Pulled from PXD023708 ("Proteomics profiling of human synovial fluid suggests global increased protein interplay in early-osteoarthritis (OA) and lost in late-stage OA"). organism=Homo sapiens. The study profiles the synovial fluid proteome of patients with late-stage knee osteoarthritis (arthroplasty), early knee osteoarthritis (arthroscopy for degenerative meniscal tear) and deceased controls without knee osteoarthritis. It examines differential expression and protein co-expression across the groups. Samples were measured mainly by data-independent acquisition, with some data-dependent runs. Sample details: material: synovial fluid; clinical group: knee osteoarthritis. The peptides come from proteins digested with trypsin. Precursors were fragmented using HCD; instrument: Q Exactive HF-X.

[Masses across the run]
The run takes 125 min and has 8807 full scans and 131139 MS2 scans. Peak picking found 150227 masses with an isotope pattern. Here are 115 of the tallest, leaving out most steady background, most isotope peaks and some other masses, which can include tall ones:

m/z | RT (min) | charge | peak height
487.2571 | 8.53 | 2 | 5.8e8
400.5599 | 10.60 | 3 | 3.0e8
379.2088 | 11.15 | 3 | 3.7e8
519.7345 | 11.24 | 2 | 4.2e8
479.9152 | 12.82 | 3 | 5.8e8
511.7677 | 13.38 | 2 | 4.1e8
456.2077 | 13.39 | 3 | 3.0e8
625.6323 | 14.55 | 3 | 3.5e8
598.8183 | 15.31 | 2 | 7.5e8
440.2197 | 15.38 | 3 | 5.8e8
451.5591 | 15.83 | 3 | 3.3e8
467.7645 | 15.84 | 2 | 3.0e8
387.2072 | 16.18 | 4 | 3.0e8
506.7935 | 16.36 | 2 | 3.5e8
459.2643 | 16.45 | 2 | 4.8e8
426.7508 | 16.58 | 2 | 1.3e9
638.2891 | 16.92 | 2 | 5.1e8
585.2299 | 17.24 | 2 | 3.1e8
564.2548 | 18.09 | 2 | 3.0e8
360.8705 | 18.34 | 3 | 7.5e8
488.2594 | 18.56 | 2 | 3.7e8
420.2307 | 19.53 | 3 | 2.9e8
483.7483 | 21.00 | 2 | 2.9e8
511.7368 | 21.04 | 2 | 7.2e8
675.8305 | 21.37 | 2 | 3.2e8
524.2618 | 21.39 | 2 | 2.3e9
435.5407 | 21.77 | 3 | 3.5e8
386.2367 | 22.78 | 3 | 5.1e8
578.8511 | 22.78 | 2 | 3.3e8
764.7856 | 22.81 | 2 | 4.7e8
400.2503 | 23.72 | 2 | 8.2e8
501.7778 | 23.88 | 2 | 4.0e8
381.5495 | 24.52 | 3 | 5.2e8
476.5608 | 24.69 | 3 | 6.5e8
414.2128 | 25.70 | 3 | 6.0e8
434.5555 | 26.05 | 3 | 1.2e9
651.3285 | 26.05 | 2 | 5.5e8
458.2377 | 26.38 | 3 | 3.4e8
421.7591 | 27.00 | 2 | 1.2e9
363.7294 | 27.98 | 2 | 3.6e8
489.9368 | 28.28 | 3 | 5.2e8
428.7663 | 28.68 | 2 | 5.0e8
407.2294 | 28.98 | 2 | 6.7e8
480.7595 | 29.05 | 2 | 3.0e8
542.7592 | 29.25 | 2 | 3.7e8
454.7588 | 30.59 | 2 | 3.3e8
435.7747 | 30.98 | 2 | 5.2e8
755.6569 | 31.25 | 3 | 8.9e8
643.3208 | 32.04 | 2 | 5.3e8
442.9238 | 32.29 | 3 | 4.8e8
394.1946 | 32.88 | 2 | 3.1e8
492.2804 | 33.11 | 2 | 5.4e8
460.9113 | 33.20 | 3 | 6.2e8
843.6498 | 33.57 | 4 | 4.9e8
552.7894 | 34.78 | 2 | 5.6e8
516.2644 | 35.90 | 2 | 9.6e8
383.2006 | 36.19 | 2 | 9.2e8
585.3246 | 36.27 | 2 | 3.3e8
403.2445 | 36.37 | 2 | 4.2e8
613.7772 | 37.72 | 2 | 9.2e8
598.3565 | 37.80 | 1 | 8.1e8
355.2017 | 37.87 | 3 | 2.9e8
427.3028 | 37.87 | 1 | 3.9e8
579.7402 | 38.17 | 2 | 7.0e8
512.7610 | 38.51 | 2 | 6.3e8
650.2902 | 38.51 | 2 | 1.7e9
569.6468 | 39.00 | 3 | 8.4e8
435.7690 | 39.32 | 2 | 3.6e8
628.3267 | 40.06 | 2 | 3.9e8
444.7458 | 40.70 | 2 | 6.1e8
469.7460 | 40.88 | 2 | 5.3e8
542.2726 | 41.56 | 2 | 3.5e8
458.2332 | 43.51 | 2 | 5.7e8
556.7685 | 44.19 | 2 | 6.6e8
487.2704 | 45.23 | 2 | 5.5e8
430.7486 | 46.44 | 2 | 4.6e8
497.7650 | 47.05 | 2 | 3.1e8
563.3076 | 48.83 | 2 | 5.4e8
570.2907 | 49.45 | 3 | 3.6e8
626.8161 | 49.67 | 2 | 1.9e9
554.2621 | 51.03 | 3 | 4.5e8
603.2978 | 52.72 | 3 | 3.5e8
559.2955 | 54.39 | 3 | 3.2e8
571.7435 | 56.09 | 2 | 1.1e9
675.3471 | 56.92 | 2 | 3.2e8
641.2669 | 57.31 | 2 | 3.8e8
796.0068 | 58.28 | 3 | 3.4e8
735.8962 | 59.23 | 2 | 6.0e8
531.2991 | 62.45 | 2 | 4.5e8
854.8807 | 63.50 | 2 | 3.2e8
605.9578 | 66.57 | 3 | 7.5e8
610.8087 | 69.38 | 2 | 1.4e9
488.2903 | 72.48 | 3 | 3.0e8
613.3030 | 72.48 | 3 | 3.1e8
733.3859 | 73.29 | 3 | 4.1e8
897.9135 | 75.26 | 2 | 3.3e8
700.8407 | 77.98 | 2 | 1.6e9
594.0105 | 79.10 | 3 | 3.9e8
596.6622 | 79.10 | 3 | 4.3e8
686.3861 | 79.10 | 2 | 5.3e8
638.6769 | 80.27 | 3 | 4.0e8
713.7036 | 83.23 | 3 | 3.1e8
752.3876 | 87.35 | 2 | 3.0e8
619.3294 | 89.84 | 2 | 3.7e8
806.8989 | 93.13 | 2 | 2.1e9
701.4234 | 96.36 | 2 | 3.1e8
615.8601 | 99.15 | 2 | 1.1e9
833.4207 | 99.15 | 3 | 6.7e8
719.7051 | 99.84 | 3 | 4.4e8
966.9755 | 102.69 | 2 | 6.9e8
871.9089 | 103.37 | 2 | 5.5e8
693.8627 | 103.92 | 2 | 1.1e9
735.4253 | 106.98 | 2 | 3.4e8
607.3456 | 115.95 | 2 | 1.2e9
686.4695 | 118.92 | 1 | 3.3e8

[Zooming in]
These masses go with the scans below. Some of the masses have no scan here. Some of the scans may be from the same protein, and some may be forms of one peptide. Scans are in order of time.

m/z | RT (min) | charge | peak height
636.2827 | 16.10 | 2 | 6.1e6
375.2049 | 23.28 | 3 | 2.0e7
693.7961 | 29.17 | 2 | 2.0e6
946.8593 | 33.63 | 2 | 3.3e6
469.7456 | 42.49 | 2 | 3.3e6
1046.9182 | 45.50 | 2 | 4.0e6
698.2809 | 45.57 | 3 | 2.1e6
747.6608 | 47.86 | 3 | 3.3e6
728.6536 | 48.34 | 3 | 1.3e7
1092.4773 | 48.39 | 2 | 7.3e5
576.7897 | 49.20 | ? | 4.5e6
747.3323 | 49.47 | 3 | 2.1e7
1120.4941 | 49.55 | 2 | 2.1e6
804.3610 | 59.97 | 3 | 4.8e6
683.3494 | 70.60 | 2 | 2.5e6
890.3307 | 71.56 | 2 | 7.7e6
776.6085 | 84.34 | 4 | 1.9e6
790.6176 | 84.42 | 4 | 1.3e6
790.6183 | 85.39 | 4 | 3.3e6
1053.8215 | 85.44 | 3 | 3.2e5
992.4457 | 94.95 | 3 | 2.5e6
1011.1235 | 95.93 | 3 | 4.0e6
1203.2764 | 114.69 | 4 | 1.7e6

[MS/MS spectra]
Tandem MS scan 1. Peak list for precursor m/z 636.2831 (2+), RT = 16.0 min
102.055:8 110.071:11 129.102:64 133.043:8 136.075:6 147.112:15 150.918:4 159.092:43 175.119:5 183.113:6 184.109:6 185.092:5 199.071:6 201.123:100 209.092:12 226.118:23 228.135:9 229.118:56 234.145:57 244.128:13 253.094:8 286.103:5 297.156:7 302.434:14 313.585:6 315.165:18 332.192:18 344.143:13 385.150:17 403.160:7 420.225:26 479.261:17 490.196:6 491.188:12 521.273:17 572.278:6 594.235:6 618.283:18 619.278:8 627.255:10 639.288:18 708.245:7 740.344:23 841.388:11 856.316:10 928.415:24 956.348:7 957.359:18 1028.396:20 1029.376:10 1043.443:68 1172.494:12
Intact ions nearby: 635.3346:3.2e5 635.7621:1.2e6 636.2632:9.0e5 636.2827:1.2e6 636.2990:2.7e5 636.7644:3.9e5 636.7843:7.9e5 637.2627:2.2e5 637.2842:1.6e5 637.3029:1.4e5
Possible sequences:
* VEDSTTC[Carbamidomethyl]FNAK - 99%
Assigned peaks: y(1) (147.112); y(3) (332.192); y(4) (479.261); y(5) (639.288); y(6) (740.344); y(7) (841.388); y(8) (928.415); y(9) (1043.443); y(10) (1172.494); b(2) (229.118); b(3) (344.143); y(1)-18 (129.102); y(3)-17 (315.165); a(2) (201.123); imm E (102.055); imm C(cam) (133.043)

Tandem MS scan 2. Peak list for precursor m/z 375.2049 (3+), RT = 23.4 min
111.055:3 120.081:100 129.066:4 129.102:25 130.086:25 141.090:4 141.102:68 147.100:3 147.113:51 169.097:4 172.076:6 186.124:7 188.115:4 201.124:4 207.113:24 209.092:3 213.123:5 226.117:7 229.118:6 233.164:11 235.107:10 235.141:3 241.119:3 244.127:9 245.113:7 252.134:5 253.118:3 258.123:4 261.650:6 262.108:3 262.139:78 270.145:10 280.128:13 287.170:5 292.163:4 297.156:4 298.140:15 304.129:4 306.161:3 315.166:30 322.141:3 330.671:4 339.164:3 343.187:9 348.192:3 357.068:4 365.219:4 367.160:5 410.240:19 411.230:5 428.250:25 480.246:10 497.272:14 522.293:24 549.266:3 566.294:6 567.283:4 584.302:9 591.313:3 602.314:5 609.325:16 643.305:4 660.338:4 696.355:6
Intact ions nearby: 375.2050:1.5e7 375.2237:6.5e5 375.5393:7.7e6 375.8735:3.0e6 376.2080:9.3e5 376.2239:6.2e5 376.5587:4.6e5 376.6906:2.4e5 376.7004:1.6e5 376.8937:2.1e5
Possible sequences:
* K[Carbamidomethyl]ELSSFIDK - 45%
* [Carbamidomethyl]-KELSSFIDK - 45%
Assigned peaks under the best match: y(1) (147.113); y(2) (262.139); y(3)^2 (188.115); y(4) (522.293); y(4)^2 (261.650); y(5) (609.325); y(6) (696.355); b(2) (315.166); b(3) (428.250); b(5) (602.314); y(1)-18 (129.102); y(1)-17 (130.086); y(2)-18 (244.127); y(2)-17 (245.113); y(5)-18 (591.313); b(2)-18 (297.156); b(2)-17 (298.140); b(3)-18 (410.240); b(4)-18 (497.272); b(5)-18 (584.302); b(8)-18^2 (480.246); a(2) (287.170); internal LS (201.124); internal SF-28 (207.113); internal ID (229.118); internal SF (235.107); internal SSF-18 (304.129); internal SSF (322.141); internal SFI (348.192); imm F (120.081)

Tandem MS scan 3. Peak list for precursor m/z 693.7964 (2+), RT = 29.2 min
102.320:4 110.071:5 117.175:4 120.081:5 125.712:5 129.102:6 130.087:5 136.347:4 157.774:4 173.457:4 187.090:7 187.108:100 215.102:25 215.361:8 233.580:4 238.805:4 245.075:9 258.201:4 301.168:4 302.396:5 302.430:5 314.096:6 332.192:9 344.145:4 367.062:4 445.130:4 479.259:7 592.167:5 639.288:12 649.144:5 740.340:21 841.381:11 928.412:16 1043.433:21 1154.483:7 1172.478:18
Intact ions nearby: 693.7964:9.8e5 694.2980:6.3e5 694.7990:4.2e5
Against scan 1, this peptide measures about 115.03 Da heavier. Shared peaks include that scan's y(3), y(4), y(5), y(6), y(7), y(8), y(9) and y(10). Shifted by that mass: scan 1's b(2) to 344.145 (b(3) here).
Possible sequences:
* DVEDSTTC[Carbamidomethyl]FNAK - 99%
Assigned peaks: y(3) (332.192); y(4) (479.259); y(5) (639.288); y(6) (740.340); y(7) (841.381); y(8) (928.412); y(9) (1043.433); y(10) (1172.478); b(2) (215.102); b(3) (344.145); y(1)-18 (129.102); y(1)-17 (130.087); y(10)-18 (1154.483); a(2) (187.108); internal ED (245.075); imm F (120.081)

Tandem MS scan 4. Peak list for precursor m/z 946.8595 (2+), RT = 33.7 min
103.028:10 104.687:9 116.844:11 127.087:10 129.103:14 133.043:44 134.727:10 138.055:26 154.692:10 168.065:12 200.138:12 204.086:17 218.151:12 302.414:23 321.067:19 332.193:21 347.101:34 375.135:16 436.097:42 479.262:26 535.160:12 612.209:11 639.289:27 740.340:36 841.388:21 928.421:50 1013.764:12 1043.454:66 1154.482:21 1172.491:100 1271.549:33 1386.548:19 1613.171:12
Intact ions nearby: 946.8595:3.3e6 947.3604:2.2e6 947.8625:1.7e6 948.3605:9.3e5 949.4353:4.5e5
Compared with scan 3, this peptide measures about 506.13 Da heavier. Shared peaks include that scan's y(3), y(4), y(5), y(6), y(7), y(8), y(9) and y(10).
Possible sequences:
* GEC[Carbamidomethyl]C[Carbamidomethyl]DVEDSTTC[Carbamidomethyl]FNAK - 99%
Assigned peaks: y(2) (218.151); y(3) (332.193); y(4) (479.262); y(5) (639.289); y(6) (740.340); y(7) (841.388); y(8) (928.421); y(9) (1043.454); y(10) (1172.491); y(11) (1271.549); b(3) (347.101); y(1)-18 (129.103); y(2)-18 (200.138); y(10)-18 (1154.482); internal C[Carbamidomethyl]C[Carbamidomethyl] (321.067); internal C[Carbamidomethyl]DV (375.135); internal C[Carbamidomethyl]C[Carbamidomethyl]D (436.097); imm C(cam) (133.043)

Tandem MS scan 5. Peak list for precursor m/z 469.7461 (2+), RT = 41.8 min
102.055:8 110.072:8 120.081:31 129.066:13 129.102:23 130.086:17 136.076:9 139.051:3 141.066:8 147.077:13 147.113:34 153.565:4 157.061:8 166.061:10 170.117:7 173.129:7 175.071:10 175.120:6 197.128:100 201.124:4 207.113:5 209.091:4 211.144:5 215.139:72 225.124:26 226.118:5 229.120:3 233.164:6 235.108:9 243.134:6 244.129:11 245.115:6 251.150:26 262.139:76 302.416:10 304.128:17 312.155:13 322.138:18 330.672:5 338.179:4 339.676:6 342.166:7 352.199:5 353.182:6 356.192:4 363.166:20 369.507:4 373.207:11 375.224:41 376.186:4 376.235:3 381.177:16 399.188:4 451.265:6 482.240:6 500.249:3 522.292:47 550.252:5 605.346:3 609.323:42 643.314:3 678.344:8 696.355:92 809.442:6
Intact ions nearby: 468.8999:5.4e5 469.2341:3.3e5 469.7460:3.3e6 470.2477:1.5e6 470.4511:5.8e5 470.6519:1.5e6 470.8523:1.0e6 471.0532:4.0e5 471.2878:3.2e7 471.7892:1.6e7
Possible sequences:
* ELSSFIDK - 99%
Assigned peaks: y(1) (147.113); y(2) (262.139); y(3) (375.224); y(4) (522.292); y(5) (609.323); y(6) (696.355); y(7) (809.442); b(2) (243.134); y(1)-18 (129.102); y(1)-17 (130.086); y(2)-18 (244.129); y(2)-17 (245.115); y(6)-18 (678.344); y(6)-18^2 (339.676); b(2)-18 (225.124); b(3)-18 (312.155); b(4)-18 (399.188); a(1) (102.055); a(2) (215.139); internal SS-28 (147.077); internal SS-18 (157.061); internal LS-28 (173.129); internal SS (175.071); internal LS (201.124); internal SF-28 (207.113); internal ID (229.120); internal SF (235.108); internal SSF-18 (304.128); internal SSF (322.138); internal FID (376.186); imm F (120.081)

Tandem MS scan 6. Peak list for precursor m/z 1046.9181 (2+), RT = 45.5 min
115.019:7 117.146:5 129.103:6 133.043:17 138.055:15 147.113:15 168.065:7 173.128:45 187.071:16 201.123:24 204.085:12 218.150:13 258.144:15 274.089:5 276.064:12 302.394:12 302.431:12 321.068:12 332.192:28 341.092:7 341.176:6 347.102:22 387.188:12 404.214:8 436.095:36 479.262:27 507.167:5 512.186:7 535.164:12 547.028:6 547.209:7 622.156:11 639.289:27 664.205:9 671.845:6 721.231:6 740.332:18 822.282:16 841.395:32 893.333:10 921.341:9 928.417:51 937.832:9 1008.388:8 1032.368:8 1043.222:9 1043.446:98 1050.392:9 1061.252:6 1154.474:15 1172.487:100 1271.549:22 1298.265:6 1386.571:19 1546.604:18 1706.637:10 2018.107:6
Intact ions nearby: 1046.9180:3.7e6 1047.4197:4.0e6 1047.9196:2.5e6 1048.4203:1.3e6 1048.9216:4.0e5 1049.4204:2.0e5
Relative to scan 4, the neutral mass is about 200.12 Da heavier. The peaks in common include scan 4's y(4), y(5), y(6), y(7), y(8), y(9), y(10) and y(11). Moved by the same mass: scan 4's b(3) to 547.209 (b(5) here).
Possible sequences:
* SLGEC[Carbamidomethyl]C[Carbamidomethyl]DVEDSTTC[Carbamidomethyl]FNAK - 99%
Assigned peaks: y(1) (147.113); y(2) (218.150); y(3) (332.192); y(4) (479.262); y(5) (639.289); y(6) (740.332); y(7) (841.395); y(8) (928.417); y(9) (1043.446); y(10) (1172.487); y(11) (1271.549); y(12) (1386.571); y(13) (1546.604); y(14) (1706.637); b(2) (201.123); b(3) (258.144); b(4) (387.188); b(5) (547.209); b(7) (822.282); b(8) (921.341); b(9) (1050.392); y(1)-18 (129.103); y(10)-18 (1154.474); b(9)-18 (1032.368); a(2) (173.128); internal GE (187.071); internal C[Carbamidomethyl]D (276.064); internal C[Carbamidomethyl]C[Carbamidomethyl] (321.068); internal GEC[Carbamidomethyl] (347.102); internal C[Carbamidomethyl]C[Carbamidomethyl]D (436.095); internal C[Carbamidomethyl]C[Carbamidomethyl]DV (535.164); imm C(cam) (133.043)

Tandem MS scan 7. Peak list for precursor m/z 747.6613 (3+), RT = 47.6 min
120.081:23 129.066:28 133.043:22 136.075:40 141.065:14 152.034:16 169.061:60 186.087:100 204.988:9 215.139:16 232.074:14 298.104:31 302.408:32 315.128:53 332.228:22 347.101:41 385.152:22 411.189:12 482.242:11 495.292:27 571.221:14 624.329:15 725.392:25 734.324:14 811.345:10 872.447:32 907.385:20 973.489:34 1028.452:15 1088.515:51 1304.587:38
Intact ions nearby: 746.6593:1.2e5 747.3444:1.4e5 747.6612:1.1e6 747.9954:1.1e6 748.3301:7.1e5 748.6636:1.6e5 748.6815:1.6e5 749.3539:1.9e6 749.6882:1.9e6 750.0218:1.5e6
Possible sequences:
* GQELC[Carbamidomethyl]ADYSENTFTEYK[Carboxymethyl]K - 30%
Assigned peaks: y(8) (1088.515); y(10) (1304.587); y(11)^2 (734.324); y(14)^2 (907.385); y(16)^2 (1028.452); b(2) (186.087); b(3) (315.128); b(2)-17 (169.061); b(3)-17 (298.104); b(4)-17 (411.189); b(5)-17 (571.221); internal C[Carbamidomethyl]A (232.074); internal C[Carbamidomethyl]AD (347.101); imm F (120.081); imm C(cam) (133.043); imm Y (136.075)

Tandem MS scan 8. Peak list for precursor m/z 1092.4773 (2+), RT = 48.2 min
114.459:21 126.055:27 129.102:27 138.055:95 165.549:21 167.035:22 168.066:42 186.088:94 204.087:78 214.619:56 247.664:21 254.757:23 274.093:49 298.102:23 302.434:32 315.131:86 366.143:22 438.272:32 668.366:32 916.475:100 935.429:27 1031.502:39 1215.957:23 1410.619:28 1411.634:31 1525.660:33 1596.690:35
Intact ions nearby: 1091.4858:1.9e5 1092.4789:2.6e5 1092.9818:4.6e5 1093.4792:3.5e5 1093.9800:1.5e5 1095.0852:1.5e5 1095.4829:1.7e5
Possible sequences:
* GQELC[Carbamidomethyl]ADYSEN[Deamidated]TFTEYKK - 99%
Assigned peaks: y(3) (438.272); y(5) (668.366); y(7) (916.475); y(8) (1031.502); y(11) (1410.619); y(12) (1525.660); y(13) (1596.690); y(15)^2 (935.429); b(2) (186.088); b(3) (315.131); y(1)-18 (129.102); b(3)-17 (298.102); y(11) M+1 (1411.634)

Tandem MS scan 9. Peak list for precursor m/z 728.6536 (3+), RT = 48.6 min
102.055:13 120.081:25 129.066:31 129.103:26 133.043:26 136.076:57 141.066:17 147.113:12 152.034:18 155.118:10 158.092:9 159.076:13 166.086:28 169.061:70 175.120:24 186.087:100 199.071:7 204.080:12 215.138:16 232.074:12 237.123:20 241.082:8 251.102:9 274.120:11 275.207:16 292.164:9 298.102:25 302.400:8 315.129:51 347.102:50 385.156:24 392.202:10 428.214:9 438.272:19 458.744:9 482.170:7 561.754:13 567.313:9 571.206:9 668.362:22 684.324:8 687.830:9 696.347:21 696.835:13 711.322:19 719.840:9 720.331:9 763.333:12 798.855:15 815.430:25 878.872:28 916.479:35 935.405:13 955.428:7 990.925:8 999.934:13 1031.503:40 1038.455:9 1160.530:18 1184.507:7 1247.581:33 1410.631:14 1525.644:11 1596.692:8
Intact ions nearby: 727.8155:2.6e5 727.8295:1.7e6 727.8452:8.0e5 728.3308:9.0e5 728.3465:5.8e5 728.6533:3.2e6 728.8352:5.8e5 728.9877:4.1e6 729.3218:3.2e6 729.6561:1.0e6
Same neutral mass as scan 8, at another charge and at about the same time. Recurring here: that scan's b(3), y(3), y(5), y(7), y(8), y(11), y(12) and y(13).
Possible sequences:
* GQELC[Carbamidomethyl]ADYSEN[Deamidated]TFTEYKK - 99%
Assigned peaks: y(1) (147.113); y(2) (275.207); y(3) (438.272); y(4) (567.313); y(5) (668.362); y(6) (815.430); y(7) (916.479); y(7)^2 (458.744); y(8) (1031.503); y(9) (1160.530); y(10) (1247.581); y(11) (1410.631); y(12) (1525.644); y(12)^2 (763.333); y(13) (1596.692); y(13)^2 (798.855); y(14)^2 (878.872); y(15)^2 (935.405); y(16)^2 (999.934); b(2) (186.087); b(3) (315.129); b(4) (428.214); y(1)-18 (129.103); y(16)-18^2 (990.925); b(2)-17 (169.061); b(3)-17 (298.102); a(2) (158.092); internal C[Carbamidomethyl]A-28 (204.080); internal C[Carbamidomethyl]A (232.074); internal YS (251.102); internal LC[Carbamidomethyl] (274.120); internal YK (292.164); internal C[Carbamidomethyl]AD (347.102); imm E (102.055); imm F (120.081); imm C(cam) (133.043); imm Y (136.076)

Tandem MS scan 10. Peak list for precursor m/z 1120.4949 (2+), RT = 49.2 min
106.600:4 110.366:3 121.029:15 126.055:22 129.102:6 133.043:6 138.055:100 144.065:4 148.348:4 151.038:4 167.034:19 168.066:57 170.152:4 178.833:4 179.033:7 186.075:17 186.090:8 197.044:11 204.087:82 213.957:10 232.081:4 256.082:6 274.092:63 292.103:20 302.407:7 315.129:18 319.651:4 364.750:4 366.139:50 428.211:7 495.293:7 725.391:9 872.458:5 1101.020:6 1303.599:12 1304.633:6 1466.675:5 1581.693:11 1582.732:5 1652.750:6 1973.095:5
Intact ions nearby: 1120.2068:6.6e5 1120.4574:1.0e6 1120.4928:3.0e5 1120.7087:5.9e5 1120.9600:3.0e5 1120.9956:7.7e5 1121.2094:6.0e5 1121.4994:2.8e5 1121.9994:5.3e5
Possible sequences:
* GQELC[Carbamidomethyl]ADYSENTFTEYK[Carbamidomethyl]K - 40%
Assigned peaks: y(3) (495.293); y(5) (725.391); y(6) (872.458); y(10) (1303.599); y(11) (1466.675); y(12) (1581.693); y(13) (1652.750); b(2) (186.090); b(3) (315.129); b(4) (428.211); y(1)-18 (129.102); imm C(cam) (133.043)

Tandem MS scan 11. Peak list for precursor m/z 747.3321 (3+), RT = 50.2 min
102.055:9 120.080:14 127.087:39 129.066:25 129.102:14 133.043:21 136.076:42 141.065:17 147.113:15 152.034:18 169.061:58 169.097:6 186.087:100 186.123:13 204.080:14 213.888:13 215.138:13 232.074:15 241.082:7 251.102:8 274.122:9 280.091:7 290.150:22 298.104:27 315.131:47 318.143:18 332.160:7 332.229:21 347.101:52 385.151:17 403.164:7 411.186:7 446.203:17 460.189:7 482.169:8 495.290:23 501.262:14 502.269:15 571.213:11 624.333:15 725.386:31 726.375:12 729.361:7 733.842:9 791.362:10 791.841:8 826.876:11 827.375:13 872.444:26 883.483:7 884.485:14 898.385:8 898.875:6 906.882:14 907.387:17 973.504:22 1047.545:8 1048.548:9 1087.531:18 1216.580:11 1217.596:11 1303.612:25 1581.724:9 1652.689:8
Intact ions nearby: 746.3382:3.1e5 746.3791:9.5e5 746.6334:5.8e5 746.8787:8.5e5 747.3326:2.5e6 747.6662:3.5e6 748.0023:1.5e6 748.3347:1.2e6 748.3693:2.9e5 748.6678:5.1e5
Against scan 8, this peptide measures about 56.03 Da heavier. The peaks in common include that scan's b(2) and b(3). Shifted by that mass: that scan's y(8) to 1087.531, y(12) to 1581.724.
Possible sequences:
* GQELC[Carbamidomethyl]ADYSENTFTEYK[Carbamidomethyl]K - 90%
Assigned peaks: y(1) (147.113); y(2) (332.229); y(3) (495.290); y(4) (624.333); y(5) (725.386); y(6) (872.444); y(7) (973.504); y(8) (1087.531); y(9) (1216.580); y(10) (1303.612); y(11)^2 (733.842); y(12) (1581.724); y(12)^2 (791.362); y(13)^2 (826.876); y(14)^2 (906.882); b(2) (186.087); b(3) (315.131); y(1)-18 (129.102); y(14)-17^2 (898.385); b(2)-17 (169.061); b(3)-17 (298.104); b(4)-17 (411.186); b(5)-17 (571.213); internal C[Carbamidomethyl]A-28 (204.080); internal C[Carbamidomethyl]A (232.074); internal YS (251.102); internal LC[Carbamidomethyl] (274.122); internal C[Carbamidomethyl]AD (347.101); internal ELC[Carbamidomethyl]-18 (385.151); internal ELC[Carbamidomethyl] (403.164); internal LC[Carbamidomethyl]AD (460.189); imm E (102.055); imm F (120.080); imm C(cam) (133.043); imm Y (136.076); y(13)^2 M+1 (827.375); y(14)^2 M+1 (907.387)

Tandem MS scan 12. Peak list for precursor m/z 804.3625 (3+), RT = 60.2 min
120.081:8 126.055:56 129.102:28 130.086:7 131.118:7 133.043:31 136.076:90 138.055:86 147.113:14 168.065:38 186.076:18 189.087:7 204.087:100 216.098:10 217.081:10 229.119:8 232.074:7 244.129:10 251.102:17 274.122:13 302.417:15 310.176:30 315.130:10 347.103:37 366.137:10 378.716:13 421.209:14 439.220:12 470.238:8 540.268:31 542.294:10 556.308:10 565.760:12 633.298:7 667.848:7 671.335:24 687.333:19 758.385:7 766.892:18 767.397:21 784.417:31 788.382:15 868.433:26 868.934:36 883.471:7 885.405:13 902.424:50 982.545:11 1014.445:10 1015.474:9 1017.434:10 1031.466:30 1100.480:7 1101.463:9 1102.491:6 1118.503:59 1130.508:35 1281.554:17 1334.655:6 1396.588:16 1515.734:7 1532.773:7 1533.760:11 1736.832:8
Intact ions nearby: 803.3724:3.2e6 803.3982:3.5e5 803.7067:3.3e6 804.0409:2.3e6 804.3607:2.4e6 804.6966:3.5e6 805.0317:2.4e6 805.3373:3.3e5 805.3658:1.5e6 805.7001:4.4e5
Possible sequences:
* IDKGQELC[Carbamidomethyl]ADYSENTFTEYK - 99%
Assigned peaks: y(1) (147.113); y(2) (310.176); y(3) (439.220); y(4) (540.268); y(5) (687.333); y(6) (788.382); y(7) (902.424); y(8) (1031.466); y(9) (1118.503); y(10) (1281.554); y(11) (1396.588); b(2) (229.119); b(5) (542.294); b(6) (671.335); b(7) (784.417); b(9) (1015.474); b(10) (1130.508); b(10)^2 (565.760); y(1)-18 (129.102); y(1)-17 (130.086); y(3)-18 (421.209); y(7)-17 (885.405); y(8)-17 (1014.445); y(9)-18 (1100.480); y(9)-17 (1101.463); b(7)-17 (767.397); internal SE-28 (189.087); internal NT (216.098); internal SE (217.081); internal C[Carbamidomethyl]A (232.074); internal DK (244.129); internal YS (251.102); internal LC[Carbamidomethyl] (274.122); internal GQE (315.130); internal C[Carbamidomethyl]AD (347.103); imm F (120.081); imm C(cam) (133.043); imm Y (136.076)

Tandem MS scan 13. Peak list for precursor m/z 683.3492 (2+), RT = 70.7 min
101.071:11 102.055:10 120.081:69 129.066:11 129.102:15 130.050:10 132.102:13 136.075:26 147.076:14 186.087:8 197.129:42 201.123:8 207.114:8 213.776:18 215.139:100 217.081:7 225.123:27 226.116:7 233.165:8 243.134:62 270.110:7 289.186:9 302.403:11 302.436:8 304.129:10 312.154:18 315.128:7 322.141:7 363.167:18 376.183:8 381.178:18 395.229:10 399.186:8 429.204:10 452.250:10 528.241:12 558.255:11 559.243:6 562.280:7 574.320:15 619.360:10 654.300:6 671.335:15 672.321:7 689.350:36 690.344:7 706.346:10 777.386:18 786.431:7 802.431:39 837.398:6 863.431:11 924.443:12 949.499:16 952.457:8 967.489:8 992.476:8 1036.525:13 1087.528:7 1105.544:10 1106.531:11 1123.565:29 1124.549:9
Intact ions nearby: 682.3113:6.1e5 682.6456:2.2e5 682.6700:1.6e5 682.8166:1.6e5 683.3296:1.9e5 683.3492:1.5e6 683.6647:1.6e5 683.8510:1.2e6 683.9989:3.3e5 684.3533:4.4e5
Relative to scan 5, the neutral mass is about 427.21 Da heavier. Recurring here: that scan's b(2). Shifted by that mass: scan 5's y(1) to 574.320 (y(5) here), y(2) to 689.350 (y(6) here), y(3) to 802.431 (y(7) here), y(4) to 949.499 (y(8) here), y(5) to 1036.525 (y(9) here).
Possible sequences:
* ELSSFIDKGQEL - 99%
Assigned peaks: y(1) (132.102); y(5) (574.320); y(6) (689.350); y(7) (802.431); y(8) (949.499); y(9) (1036.525); y(10) (1123.565); y(10)^2 (562.280); b(2) (243.134); b(10) (1105.544); y(6)-18 (671.335); y(6)-17 (672.321); y(10)-17 (1106.531); b(2)-18 (225.123); b(3)-18 (312.154); b(4)-18 (399.186); a(1) (102.055); a(2) (215.139); internal GQ (186.087); internal LS (201.123); internal SSF-18 (304.129); internal GQE (315.128); internal SSF (322.141); imm Q (101.071); imm F (120.081)

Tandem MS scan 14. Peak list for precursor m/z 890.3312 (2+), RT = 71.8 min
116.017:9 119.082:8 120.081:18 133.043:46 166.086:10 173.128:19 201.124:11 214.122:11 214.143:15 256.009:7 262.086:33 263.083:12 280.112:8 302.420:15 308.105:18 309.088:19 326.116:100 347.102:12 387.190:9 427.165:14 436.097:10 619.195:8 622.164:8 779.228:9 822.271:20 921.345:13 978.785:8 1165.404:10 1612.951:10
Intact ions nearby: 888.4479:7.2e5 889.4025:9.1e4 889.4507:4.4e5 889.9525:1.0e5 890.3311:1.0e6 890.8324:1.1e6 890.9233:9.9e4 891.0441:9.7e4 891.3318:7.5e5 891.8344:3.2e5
Compared with scan 6, this peptide measures about 313.17 Da lighter. The peaks in common include scan 6's b(2), b(4), b(7) and b(8). Moved by the same mass: scan 6's y(4) to 166.086 (y(1) here), y(5) to 326.116 (y(2) here), y(6) to 427.165 (y(3) here).
Possible sequences:
* SLGEC[Carbamidomethyl]C[Carbamidomethyl]DVEDSTTC[Carbamidomethyl]F - 99%
Assigned peaks: y(1) (166.086); y(2) (326.116); y(3) (427.165); b(2) (201.124); b(4) (387.190); b(7) (822.271); b(8) (921.345); b(10) (1165.404); y(2)-18 (308.105); a(2) (173.128); internal TC[Carbamidomethyl] (262.086); internal GEC[Carbamidomethyl] (347.102); internal C[Carbamidomethyl]C[Carbamidomethyl]D (436.097); imm F (120.081); imm C(cam) (133.043)

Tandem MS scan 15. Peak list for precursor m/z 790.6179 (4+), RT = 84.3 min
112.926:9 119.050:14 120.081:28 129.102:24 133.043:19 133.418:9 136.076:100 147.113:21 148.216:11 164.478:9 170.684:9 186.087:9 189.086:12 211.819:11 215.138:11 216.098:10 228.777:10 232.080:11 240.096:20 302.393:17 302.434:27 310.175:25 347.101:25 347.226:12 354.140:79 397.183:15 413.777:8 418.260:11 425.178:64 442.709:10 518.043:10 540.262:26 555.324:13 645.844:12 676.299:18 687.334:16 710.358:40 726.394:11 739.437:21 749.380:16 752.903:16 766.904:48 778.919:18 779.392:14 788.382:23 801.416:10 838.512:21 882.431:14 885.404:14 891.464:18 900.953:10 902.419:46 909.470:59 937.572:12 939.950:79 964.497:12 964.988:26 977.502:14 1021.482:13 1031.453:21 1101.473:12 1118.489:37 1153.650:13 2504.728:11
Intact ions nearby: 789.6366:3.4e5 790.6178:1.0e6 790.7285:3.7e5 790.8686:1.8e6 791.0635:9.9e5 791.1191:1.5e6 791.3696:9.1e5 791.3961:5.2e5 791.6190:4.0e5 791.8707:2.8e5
Relative to scan 12, this peptide measures about 748.38 Da heavier. Shared peaks include that scan's y(1), y(2), y(4), y(5), y(6), y(7), y(8) and y(9). Moved by the same mass, divided by the ion's charge: that scan's b(2) to 977.502 (b(8) here), b(10)^2 to 939.950 (b(16)^2 here).
Possible sequences:
* K[Carbamidomethyl]ELSSFIDKGQELC[Carbamidomethyl]ADYSENTFTEYK - 50%
* KE[Carbamidomethyl]LSSFIDKGQELC[Carbamidomethyl]ADYSENTFTEYK - 20%
Assigned peaks under the best match: y(1) (147.113); y(2) (310.175); y(4) (540.262); y(5) (687.334); y(6) (788.382); y(7) (902.419); y(8) (1031.453); y(9) (1118.489); b(6) (749.380); b(8) (977.502); b(11)^2 (645.844); b(12)^2 (710.358); b(13)^2 (766.904); b(15)^2 (882.431); b(16)^2 (939.950); b(17)^2 (1021.482); y(1)-18 (129.102); y(7)-17 (885.404); y(7)-18^2 (442.709); y(9)-17 (1101.473); internal GQ (186.087); internal NT (216.098); internal C[Carbamidomethyl]AD (347.101); imm F (120.081); imm C(cam) (133.043); imm Y (136.076)

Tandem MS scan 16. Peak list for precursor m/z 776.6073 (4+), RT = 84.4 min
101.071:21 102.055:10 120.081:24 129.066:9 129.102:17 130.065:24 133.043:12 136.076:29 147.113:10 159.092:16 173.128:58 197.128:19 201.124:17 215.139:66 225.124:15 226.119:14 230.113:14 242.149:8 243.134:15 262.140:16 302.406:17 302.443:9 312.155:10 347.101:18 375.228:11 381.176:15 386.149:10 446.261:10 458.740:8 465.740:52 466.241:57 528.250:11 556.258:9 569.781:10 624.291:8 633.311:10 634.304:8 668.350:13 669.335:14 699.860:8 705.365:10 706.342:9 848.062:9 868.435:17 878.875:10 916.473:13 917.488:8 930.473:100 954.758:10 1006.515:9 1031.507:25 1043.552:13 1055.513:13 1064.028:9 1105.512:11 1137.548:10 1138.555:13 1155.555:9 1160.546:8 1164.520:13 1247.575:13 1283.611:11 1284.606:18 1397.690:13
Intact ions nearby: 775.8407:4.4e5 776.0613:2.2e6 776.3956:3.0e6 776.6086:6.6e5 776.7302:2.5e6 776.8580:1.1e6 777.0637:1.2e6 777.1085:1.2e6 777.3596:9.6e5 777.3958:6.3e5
Relative to scan 8, the neutral mass is about 919.46 Da heavier. Recurring here: scan 8's y(5), y(7) and y(8).
Possible sequences:
* ELSSFIDKGQELC[Carbamidomethyl]ADYSEN[Deamidated]TFTEYKK - 90%
Assigned peaks: y(1) (147.113); y(5) (668.350); y(7) (916.473); y(7)^2 (458.740); y(8) (1031.507); y(9) (1160.546); y(10) (1247.575); y(10)^2 (624.291); y(14)^2 (878.875); b(2) (243.134); y(1)-18 (129.102); b(2)-18 (225.124); b(3)-18 (312.155); a(1) (102.055); a(2) (215.139); internal C[Carbamidomethyl]AD (347.101); imm Q (101.071); imm F (120.081); imm C(cam) (133.043); imm Y (136.076)

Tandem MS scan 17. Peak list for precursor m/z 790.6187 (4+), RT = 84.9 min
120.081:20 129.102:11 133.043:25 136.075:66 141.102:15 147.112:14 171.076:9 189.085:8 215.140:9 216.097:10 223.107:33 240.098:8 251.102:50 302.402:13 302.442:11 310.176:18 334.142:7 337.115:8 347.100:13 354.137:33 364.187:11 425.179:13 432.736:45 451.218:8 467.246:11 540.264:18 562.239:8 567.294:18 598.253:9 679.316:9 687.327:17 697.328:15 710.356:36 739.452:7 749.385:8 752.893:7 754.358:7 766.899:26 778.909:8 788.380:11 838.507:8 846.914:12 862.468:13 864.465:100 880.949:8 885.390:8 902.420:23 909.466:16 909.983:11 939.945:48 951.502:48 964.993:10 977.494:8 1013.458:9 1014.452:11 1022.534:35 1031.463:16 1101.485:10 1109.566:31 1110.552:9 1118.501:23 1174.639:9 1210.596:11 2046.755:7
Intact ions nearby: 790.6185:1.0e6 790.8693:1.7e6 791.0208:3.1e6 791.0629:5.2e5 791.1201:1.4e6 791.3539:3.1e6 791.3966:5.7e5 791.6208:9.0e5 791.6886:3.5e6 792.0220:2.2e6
Against scan 12, the neutral mass is about 748.38 Da heavier. The peaks in common include scan 12's y(1), y(2), y(4), y(5), y(6), y(7), y(8) and y(9). Moved by the same mass, divided by the ion's charge: that scan's b(2) to 977.494 (b(8) here), b(10)^2 to 939.945 (b(16)^2 here).
Possible sequences:
* K[Carbamidomethyl]ELSSFIDKGQELC[Carbamidomethyl]ADYSENTFTEYK - 55%
* KE[Carbamidomethyl]LSSFIDKGQELC[Carbamidomethyl]ADYSENTFTEYK - 15%
Assigned peaks under the best match: y(1) (147.112); y(2) (310.176); y(4) (540.264); y(5) (687.327); y(6) (788.380); y(7) (902.420); y(8) (1031.463); y(9) (1118.501); b(6) (749.385); b(7) (862.468); b(8) (977.494); b(12)^2 (710.356); b(13)^2 (766.899); b(14)^2 (846.914); b(16)^2 (939.945); y(1)-18 (129.102); y(7)-17 (885.390); y(8)-18 (1013.458); internal C[Carbamidomethyl]AD (347.100); imm F (120.081); imm C(cam) (133.043); imm Y (136.075); y(8)-18 M+1 (1014.452)

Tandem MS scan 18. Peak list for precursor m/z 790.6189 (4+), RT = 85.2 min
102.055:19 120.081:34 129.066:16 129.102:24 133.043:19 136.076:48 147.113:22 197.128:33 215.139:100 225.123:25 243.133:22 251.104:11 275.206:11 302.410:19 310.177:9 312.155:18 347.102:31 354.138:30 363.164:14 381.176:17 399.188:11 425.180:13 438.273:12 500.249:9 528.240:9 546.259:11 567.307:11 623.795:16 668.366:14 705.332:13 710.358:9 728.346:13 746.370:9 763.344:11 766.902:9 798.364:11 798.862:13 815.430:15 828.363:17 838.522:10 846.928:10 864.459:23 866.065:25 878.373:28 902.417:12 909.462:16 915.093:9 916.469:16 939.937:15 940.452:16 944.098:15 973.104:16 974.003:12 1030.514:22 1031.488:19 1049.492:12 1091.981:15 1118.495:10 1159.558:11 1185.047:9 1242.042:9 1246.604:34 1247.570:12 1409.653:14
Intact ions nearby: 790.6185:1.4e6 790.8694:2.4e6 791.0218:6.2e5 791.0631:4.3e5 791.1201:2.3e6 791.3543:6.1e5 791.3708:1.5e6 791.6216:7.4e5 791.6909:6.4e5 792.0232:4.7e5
Against scan 16, the neutral mass is about 56.05 Da heavier. Shared peaks include scan 16's b(2), y(1), y(5) and y(7).
Possible sequences:
* ELSSFIDK[Carbamidomethyl]GQELC[Carbamidomethyl]ADYSENTFTEYKK - 65%
* ELSSFID[Carbamidomethyl]KGQELC[Carbamidomethyl]ADYSENTFTEYKK - 5%
Assigned peaks under the best match: y(1) (147.113); y(2) (275.206); y(3) (438.273); y(4) (567.307); y(5) (668.366); y(6) (815.430); y(7) (916.469); y(8) (1030.514); y(9) (1159.558); y(10) (1246.604); y(10)^2 (623.795); y(11) (1409.653); y(11)^2 (705.332); y(13)^2 (798.364); y(14)^2 (878.373); y(18)^2 (1091.981); y(20)^2 (1242.042); y(20)^3 (828.363); y(21)^3 (866.065); y(22)^3 (915.093); y(23)^3 (944.098); y(24)^3 (973.104); b(2) (243.133); y(1)-18 (129.102); b(2)-18 (225.123); b(3)-18 (312.155); b(4)-18 (399.188); b(5)-18 (546.259); a(1) (102.055); a(2) (215.139); internal YS (251.104); internal C[Carbamidomethyl]AD (347.102); internal NTF (363.164); imm F (120.081); imm C(cam) (133.043); imm Y (136.076); y(13)^2 M+1 (798.862)

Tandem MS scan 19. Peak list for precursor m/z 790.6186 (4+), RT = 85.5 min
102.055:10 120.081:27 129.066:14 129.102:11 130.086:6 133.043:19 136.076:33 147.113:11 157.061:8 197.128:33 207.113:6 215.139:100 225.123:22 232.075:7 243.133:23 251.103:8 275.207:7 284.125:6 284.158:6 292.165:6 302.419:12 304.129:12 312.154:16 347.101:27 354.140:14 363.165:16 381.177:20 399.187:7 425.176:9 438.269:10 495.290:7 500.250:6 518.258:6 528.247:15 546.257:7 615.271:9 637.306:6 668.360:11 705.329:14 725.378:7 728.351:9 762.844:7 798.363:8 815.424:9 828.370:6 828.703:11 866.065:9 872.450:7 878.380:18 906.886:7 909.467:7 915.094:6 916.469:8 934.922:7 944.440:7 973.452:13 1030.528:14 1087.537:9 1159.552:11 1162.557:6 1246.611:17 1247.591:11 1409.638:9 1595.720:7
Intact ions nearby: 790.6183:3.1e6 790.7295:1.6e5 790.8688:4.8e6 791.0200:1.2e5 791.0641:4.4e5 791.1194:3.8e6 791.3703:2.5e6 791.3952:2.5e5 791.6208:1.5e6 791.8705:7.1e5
Against scan 16, this peptide measures about 56.05 Da heavier. The peaks in common include scan 16's b(2), y(1), y(5) and y(7).
Possible sequences:
* ELSSFIDK[Carbamidomethyl]GQELC[Carbamidomethyl]ADYSENTFTEYKK - 50%
* ELSSFIDKGQE[Carbamidomethyl]LC[Carbamidomethyl]ADYSENTFTEYKK - 15%
Assigned peaks under the best match: y(1) (147.113); y(2) (275.207); y(3) (438.269); y(4)^2 (284.158); y(5) (668.360); y(6) (815.424); y(7) (916.469); y(8) (1030.528); y(9) (1159.552); y(10) (1246.611); y(11) (1409.638); y(11)^2 (705.329); y(12)^2 (762.844); y(13) (1595.720); y(13)^2 (798.363); y(14)^2 (878.380); y(15)^2 (934.922); y(20)^3 (828.370); y(21)^3 (866.065); y(22)^3 (915.094); b(2) (243.133); b(10) (1162.557); y(1)-18 (129.102); y(1)-17 (130.086); b(2)-18 (225.123); b(3)-18 (312.154); b(4)-18 (399.187); b(5)-18 (546.257); b(11)-18^2 (637.306); a(1) (102.055); a(2) (215.139); internal C[Carbamidomethyl]A (232.075); internal YS (251.103); internal YK (292.165); internal C[Carbamidomethyl]AD (347.101); internal NTF (363.165); imm F (120.081); imm C(cam) (133.043); imm Y (136.076); y(20)^3 M+1 (828.703)

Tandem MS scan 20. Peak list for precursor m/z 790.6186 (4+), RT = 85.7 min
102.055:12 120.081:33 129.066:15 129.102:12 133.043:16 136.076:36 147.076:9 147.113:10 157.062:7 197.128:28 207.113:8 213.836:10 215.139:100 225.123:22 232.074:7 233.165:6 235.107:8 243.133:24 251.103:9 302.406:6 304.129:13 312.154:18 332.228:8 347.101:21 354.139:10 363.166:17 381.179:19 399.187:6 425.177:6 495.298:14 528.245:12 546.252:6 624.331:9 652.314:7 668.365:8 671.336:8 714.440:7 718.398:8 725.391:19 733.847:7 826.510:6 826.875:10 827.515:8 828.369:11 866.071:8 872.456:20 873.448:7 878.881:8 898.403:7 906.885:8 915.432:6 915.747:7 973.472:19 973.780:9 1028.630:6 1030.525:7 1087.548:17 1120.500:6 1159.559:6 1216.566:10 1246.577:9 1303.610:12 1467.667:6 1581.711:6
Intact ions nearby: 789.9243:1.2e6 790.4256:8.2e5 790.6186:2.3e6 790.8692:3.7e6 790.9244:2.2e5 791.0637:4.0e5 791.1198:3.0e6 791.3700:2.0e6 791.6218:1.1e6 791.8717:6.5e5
Compared with scan 16, this peptide measures about 56.05 Da heavier. Shared peaks include that scan's b(2) and y(1). Moved by the same mass, divided by the ion's charge: scan 16's y(8) to 1087.548, y(9) to 1216.566, y(10) to 1303.610, y(10)^2 to 652.314, y(14)^2 to 906.885.
Possible sequences:
* ELSSFIDKGQELC[Carbamidomethyl]ADYSENTFTEYK[Carbamidomethyl]K - 90%
Assigned peaks: y(1) (147.113); y(2) (332.228); y(3) (495.298); y(4) (624.331); y(5) (725.391); y(6) (872.456); y(8) (1087.548); y(9) (1216.566); y(10) (1303.610); y(10)^2 (652.314); y(11)^2 (733.847); y(12) (1581.711); y(13)^2 (826.875); y(14)^2 (906.885); y(18)^2 (1120.500); y(20)^3 (828.369); y(21)^3 (866.071); b(2) (243.133); y(1)-18 (129.102); b(2)-18 (225.123); b(3)-18 (312.154); b(4)-18 (399.187); b(5)-18 (546.252); a(1) (102.055); a(2) (215.139); internal SF-28 (207.113); internal C[Carbamidomethyl]A (232.074); internal SF (235.107); internal YS (251.103); internal C[Carbamidomethyl]AD (347.101); internal NTF (363.166); imm F (120.081); imm C(cam) (133.043); imm Y (136.076)

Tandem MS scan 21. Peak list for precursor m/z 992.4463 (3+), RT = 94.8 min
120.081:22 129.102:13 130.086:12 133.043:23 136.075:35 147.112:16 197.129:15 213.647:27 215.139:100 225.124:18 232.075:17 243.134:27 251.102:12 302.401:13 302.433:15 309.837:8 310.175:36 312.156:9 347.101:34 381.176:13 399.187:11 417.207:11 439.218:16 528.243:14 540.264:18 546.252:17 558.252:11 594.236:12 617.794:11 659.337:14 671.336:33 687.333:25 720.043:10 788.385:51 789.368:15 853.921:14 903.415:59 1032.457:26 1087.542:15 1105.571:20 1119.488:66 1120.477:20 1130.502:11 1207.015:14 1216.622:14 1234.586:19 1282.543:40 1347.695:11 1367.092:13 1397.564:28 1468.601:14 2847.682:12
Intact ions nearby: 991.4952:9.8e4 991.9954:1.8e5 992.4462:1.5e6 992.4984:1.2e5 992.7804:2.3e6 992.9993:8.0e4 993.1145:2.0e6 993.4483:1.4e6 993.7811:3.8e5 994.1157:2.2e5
Against scan 16, the neutral mass is about 128.08 Da lighter. Shared peaks include that scan's b(2) and y(1). Moved by the same mass: scan 16's y(5) to 540.264 (y(4) here), y(7) to 788.385 (y(6) here), y(8) to 903.415 (y(7) here), y(9) to 1032.457 (y(8) here), y(10) to 1119.488 (y(9) here).
Possible sequences:
* ELSSFIDKGQELC[Carbamidomethyl]ADYSEN[Deamidated]TFTEYK - 95%
Assigned peaks: y(1) (147.112); y(2) (310.175); y(3) (439.218); y(4) (540.264); y(5) (687.333); y(6) (788.385); y(7) (903.415); y(8) (1032.457); y(9) (1119.488); y(10) (1282.543); y(11) (1397.564); y(12) (1468.601); y(23)^2 (1367.092); b(2) (243.134); b(10) (1105.571); b(11) (1234.586); b(11)^2 (617.794); b(12) (1347.695); y(1)-18 (129.102); y(1)-17 (130.086); b(2)-18 (225.124); b(3)-18 (312.156); b(4)-18 (399.187); b(5)-18 (546.252); b(6)-18 (659.337); b(10)-18 (1087.542); a(2) (215.139); internal C[Carbamidomethyl]A (232.075); internal YS (251.102); internal C[Carbamidomethyl]AD (347.101); imm F (120.081); imm C(cam) (133.043); imm Y (136.075)

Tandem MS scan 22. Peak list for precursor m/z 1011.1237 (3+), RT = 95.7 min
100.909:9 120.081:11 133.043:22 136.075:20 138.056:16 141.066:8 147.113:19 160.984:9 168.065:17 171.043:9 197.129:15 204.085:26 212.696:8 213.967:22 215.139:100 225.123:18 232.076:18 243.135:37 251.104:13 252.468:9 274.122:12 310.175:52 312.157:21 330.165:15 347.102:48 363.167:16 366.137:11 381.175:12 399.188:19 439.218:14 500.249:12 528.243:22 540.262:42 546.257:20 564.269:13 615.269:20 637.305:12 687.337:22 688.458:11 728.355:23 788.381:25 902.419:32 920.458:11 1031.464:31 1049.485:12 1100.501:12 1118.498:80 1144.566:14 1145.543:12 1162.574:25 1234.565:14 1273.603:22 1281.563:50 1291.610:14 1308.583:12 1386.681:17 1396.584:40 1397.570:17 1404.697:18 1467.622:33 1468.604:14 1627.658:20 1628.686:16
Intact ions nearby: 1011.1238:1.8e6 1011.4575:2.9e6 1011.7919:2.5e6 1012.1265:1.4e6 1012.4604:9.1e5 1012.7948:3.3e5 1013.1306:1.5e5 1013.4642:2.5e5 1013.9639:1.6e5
Against scan 21, the neutral mass is about 56.03 Da heavier. The peaks in common include that scan's b(2), y(1), y(2), y(3), y(4), y(5) and y(6).
Possible sequences:
* ELSSFIDK[Carbamidomethyl]GQELC[Carbamidomethyl]ADYSENTFTEYK - 70%
* ELSSFID[Carbamidomethyl]KGQELC[Carbamidomethyl]ADYSENTFTEYK - 5%
Assigned peaks under the best match: y(1) (147.113); y(2) (310.175); y(3) (439.218); y(4) (540.262); y(5) (687.337); y(6) (788.381); y(7) (902.419); y(8) (1031.464); y(9) (1118.498); y(10) (1281.563); y(11) (1396.584); y(12) (1467.622); y(13) (1627.658); y(20)^2 (1234.565); b(2) (243.135); b(3) (330.165); b(5) (564.269); b(10) (1162.574); b(11) (1291.610); b(12) (1404.697); y(9)-18 (1100.501); b(2)-18 (225.123); b(3)-18 (312.157); b(4)-18 (399.188); b(5)-18 (546.257); b(10)-18 (1144.566); b(10)-17 (1145.543); b(11)-18 (1273.603); b(11)-18^2 (637.305); b(12)-18 (1386.681); a(2) (215.139); internal C[Carbamidomethyl]A (232.076); internal YS (251.104); internal LC[Carbamidomethyl] (274.122); internal C[Carbamidomethyl]AD (347.102); internal NTF (363.167); internal K[Carbamidomethyl]GQE (500.249); imm F (120.081); imm C(cam) (133.043); imm Y (136.075)

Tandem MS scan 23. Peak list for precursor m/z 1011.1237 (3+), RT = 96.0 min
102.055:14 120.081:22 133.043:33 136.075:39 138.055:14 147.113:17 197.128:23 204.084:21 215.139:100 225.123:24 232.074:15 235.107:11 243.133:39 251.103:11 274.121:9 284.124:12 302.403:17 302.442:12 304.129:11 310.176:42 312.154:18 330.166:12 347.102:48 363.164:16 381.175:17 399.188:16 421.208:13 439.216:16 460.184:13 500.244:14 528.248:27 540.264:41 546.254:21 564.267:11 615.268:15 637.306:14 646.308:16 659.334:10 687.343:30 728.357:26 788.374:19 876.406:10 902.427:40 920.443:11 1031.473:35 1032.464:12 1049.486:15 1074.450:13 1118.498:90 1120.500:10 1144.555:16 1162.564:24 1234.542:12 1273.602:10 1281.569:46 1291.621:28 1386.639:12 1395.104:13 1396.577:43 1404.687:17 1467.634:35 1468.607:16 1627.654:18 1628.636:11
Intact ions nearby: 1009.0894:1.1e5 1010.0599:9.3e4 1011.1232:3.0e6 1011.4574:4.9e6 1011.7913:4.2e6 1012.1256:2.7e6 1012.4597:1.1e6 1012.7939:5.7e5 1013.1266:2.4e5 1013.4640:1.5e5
Against scan 21, the neutral mass is about 56.03 Da heavier. Recurring here: scan 21's b(2), y(1), y(2), y(3), y(4), y(5) and y(6). Moved by the same mass, divided by the ion's charge: scan 21's y(23)^2 to 1395.104.
Possible sequences:
* ELSSFIDK[Carbamidomethyl]GQELC[Carbamidomethyl]ADYSENTFTEYK - 70%
Assigned peaks: y(1) (147.113); y(2) (310.176); y(3) (439.216); y(4) (540.264); y(5) (687.343); y(6) (788.374); y(7) (902.427); y(8) (1031.473); y(9) (1118.498); y(10) (1281.569); y(11) (1396.577); y(12) (1467.634); y(13) (1627.654); y(18)^2 (1120.500); y(20)^2 (1234.542); y(23)^2 (1395.104); b(2) (243.133); b(3) (330.166); b(5) (564.267); b(10) (1162.564); b(11) (1291.621); b(11)^2 (646.308); b(12) (1404.687); y(3)-18 (421.208); b(2)-18 (225.123); b(3)-18 (312.154); b(4)-18 (399.188); b(5)-18 (546.254); b(6)-18 (659.334); b(10)-18 (1144.555); b(11)-18 (1273.602); b(11)-18^2 (637.306); a(1) (102.055); a(2) (215.139); internal C[Carbamidomethyl]A (232.074); internal SF (235.107); internal YS (251.103); internal LC[Carbamidomethyl] (274.121); internal C[Carbamidomethyl]AD (347.102); internal NTF (363.164); internal LC[Carbamidomethyl]AD (460.184); internal K[Carbamidomethyl]GQE (500.244); imm F (120.081); imm C(cam) (133.043); imm Y (136.075)

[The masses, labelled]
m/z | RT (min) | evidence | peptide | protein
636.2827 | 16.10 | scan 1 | VEDSTTC[Carbamidomethyl]FNAK | GC
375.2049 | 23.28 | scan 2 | K[Carbamidomethyl]ELSSFIDK (site uncertain) | GC
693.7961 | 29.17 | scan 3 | DVEDSTTC[Carbamidomethyl]FNAK | GC
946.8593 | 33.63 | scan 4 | GEC[Carbamidomethyl]C[Carbamidomethyl]DVEDSTTC[Carbamidomethyl]FNAK | GC
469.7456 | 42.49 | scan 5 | ELSSFIDK | GC
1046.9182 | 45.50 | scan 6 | SLGEC[Carbamidomethyl]C[Carbamidomethyl]DVEDSTTC[Carbamidomethyl]FNAK | GC
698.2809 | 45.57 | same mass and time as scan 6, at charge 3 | SLGEC[Carbamidomethyl]C[Carbamidomethyl]DVEDSTTC[Carbamidomethyl]FNAK | GC
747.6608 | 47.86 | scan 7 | GQELC[Carbamidomethyl]ADYSENTFTEYK[Carboxymethyl]K (only a guess) | GC, if the peptide is right
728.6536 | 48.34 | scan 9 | GQELC[Carbamidomethyl]ADYSEN[Deamidated]TFTEYKK | GC
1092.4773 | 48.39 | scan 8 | GQELC[Carbamidomethyl]ADYSEN[Deamidated]TFTEYKK | GC
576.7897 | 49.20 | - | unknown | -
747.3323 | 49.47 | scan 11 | GQELC[Carbamidomethyl]ADYSENTFTEYK[Carbamidomethyl]K | GC
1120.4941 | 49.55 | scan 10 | GQELC[Carbamidomethyl]ADYSENTFTEYK[Carbamidomethyl]K (only a guess) | GC, if the peptide is right
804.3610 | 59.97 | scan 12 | IDKGQELC[Carbamidomethyl]ADYSENTFTEYK | GC
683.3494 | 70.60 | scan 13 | ELSSFIDKGQEL | GC
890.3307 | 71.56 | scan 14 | SLGEC[Carbamidomethyl]C[Carbamidomethyl]DVEDSTTC[Carbamidomethyl]F | GC
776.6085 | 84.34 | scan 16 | ELSSFIDKGQELC[Carbamidomethyl]ADYSEN[Deamidated]TFTEYKK | GC
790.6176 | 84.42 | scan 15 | K[Carbamidomethyl]ELSSFIDKGQELC[Carbamidomethyl]ADYSENTFTEYK (uncertain) | GC, if the peptide is right
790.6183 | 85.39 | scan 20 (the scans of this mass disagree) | ELSSFIDKGQELC[Carbamidomethyl]ADYSENTFTEYK[Carbamidomethyl]K | GC
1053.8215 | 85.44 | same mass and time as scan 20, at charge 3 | ELSSFIDKGQELC[Carbamidomethyl]ADYSENTFTEYK[Carbamidomethyl]K | GC
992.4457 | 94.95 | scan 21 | ELSSFIDKGQELC[Carbamidomethyl]ADYSEN[Deamidated]TFTEYK | GC
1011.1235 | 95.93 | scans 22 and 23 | ELSSFIDK[Carbamidomethyl]GQELC[Carbamidomethyl]ADYSENTFTEYK (uncertain) | GC, if the peptide is right
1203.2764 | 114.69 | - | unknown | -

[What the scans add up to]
- Scans 1, 2, 3, 4, 5, 6, 8, 9, 11, 12, 13, 14, 16, 20 and 21: 12 peptides of Vitamin D-binding protein (GC, P02774). These scans cover residues 371-388 and 394-420 of its 474 residues. Scans 7, 10, 15, 17, 18, 19, 22 and 23 may belong here too.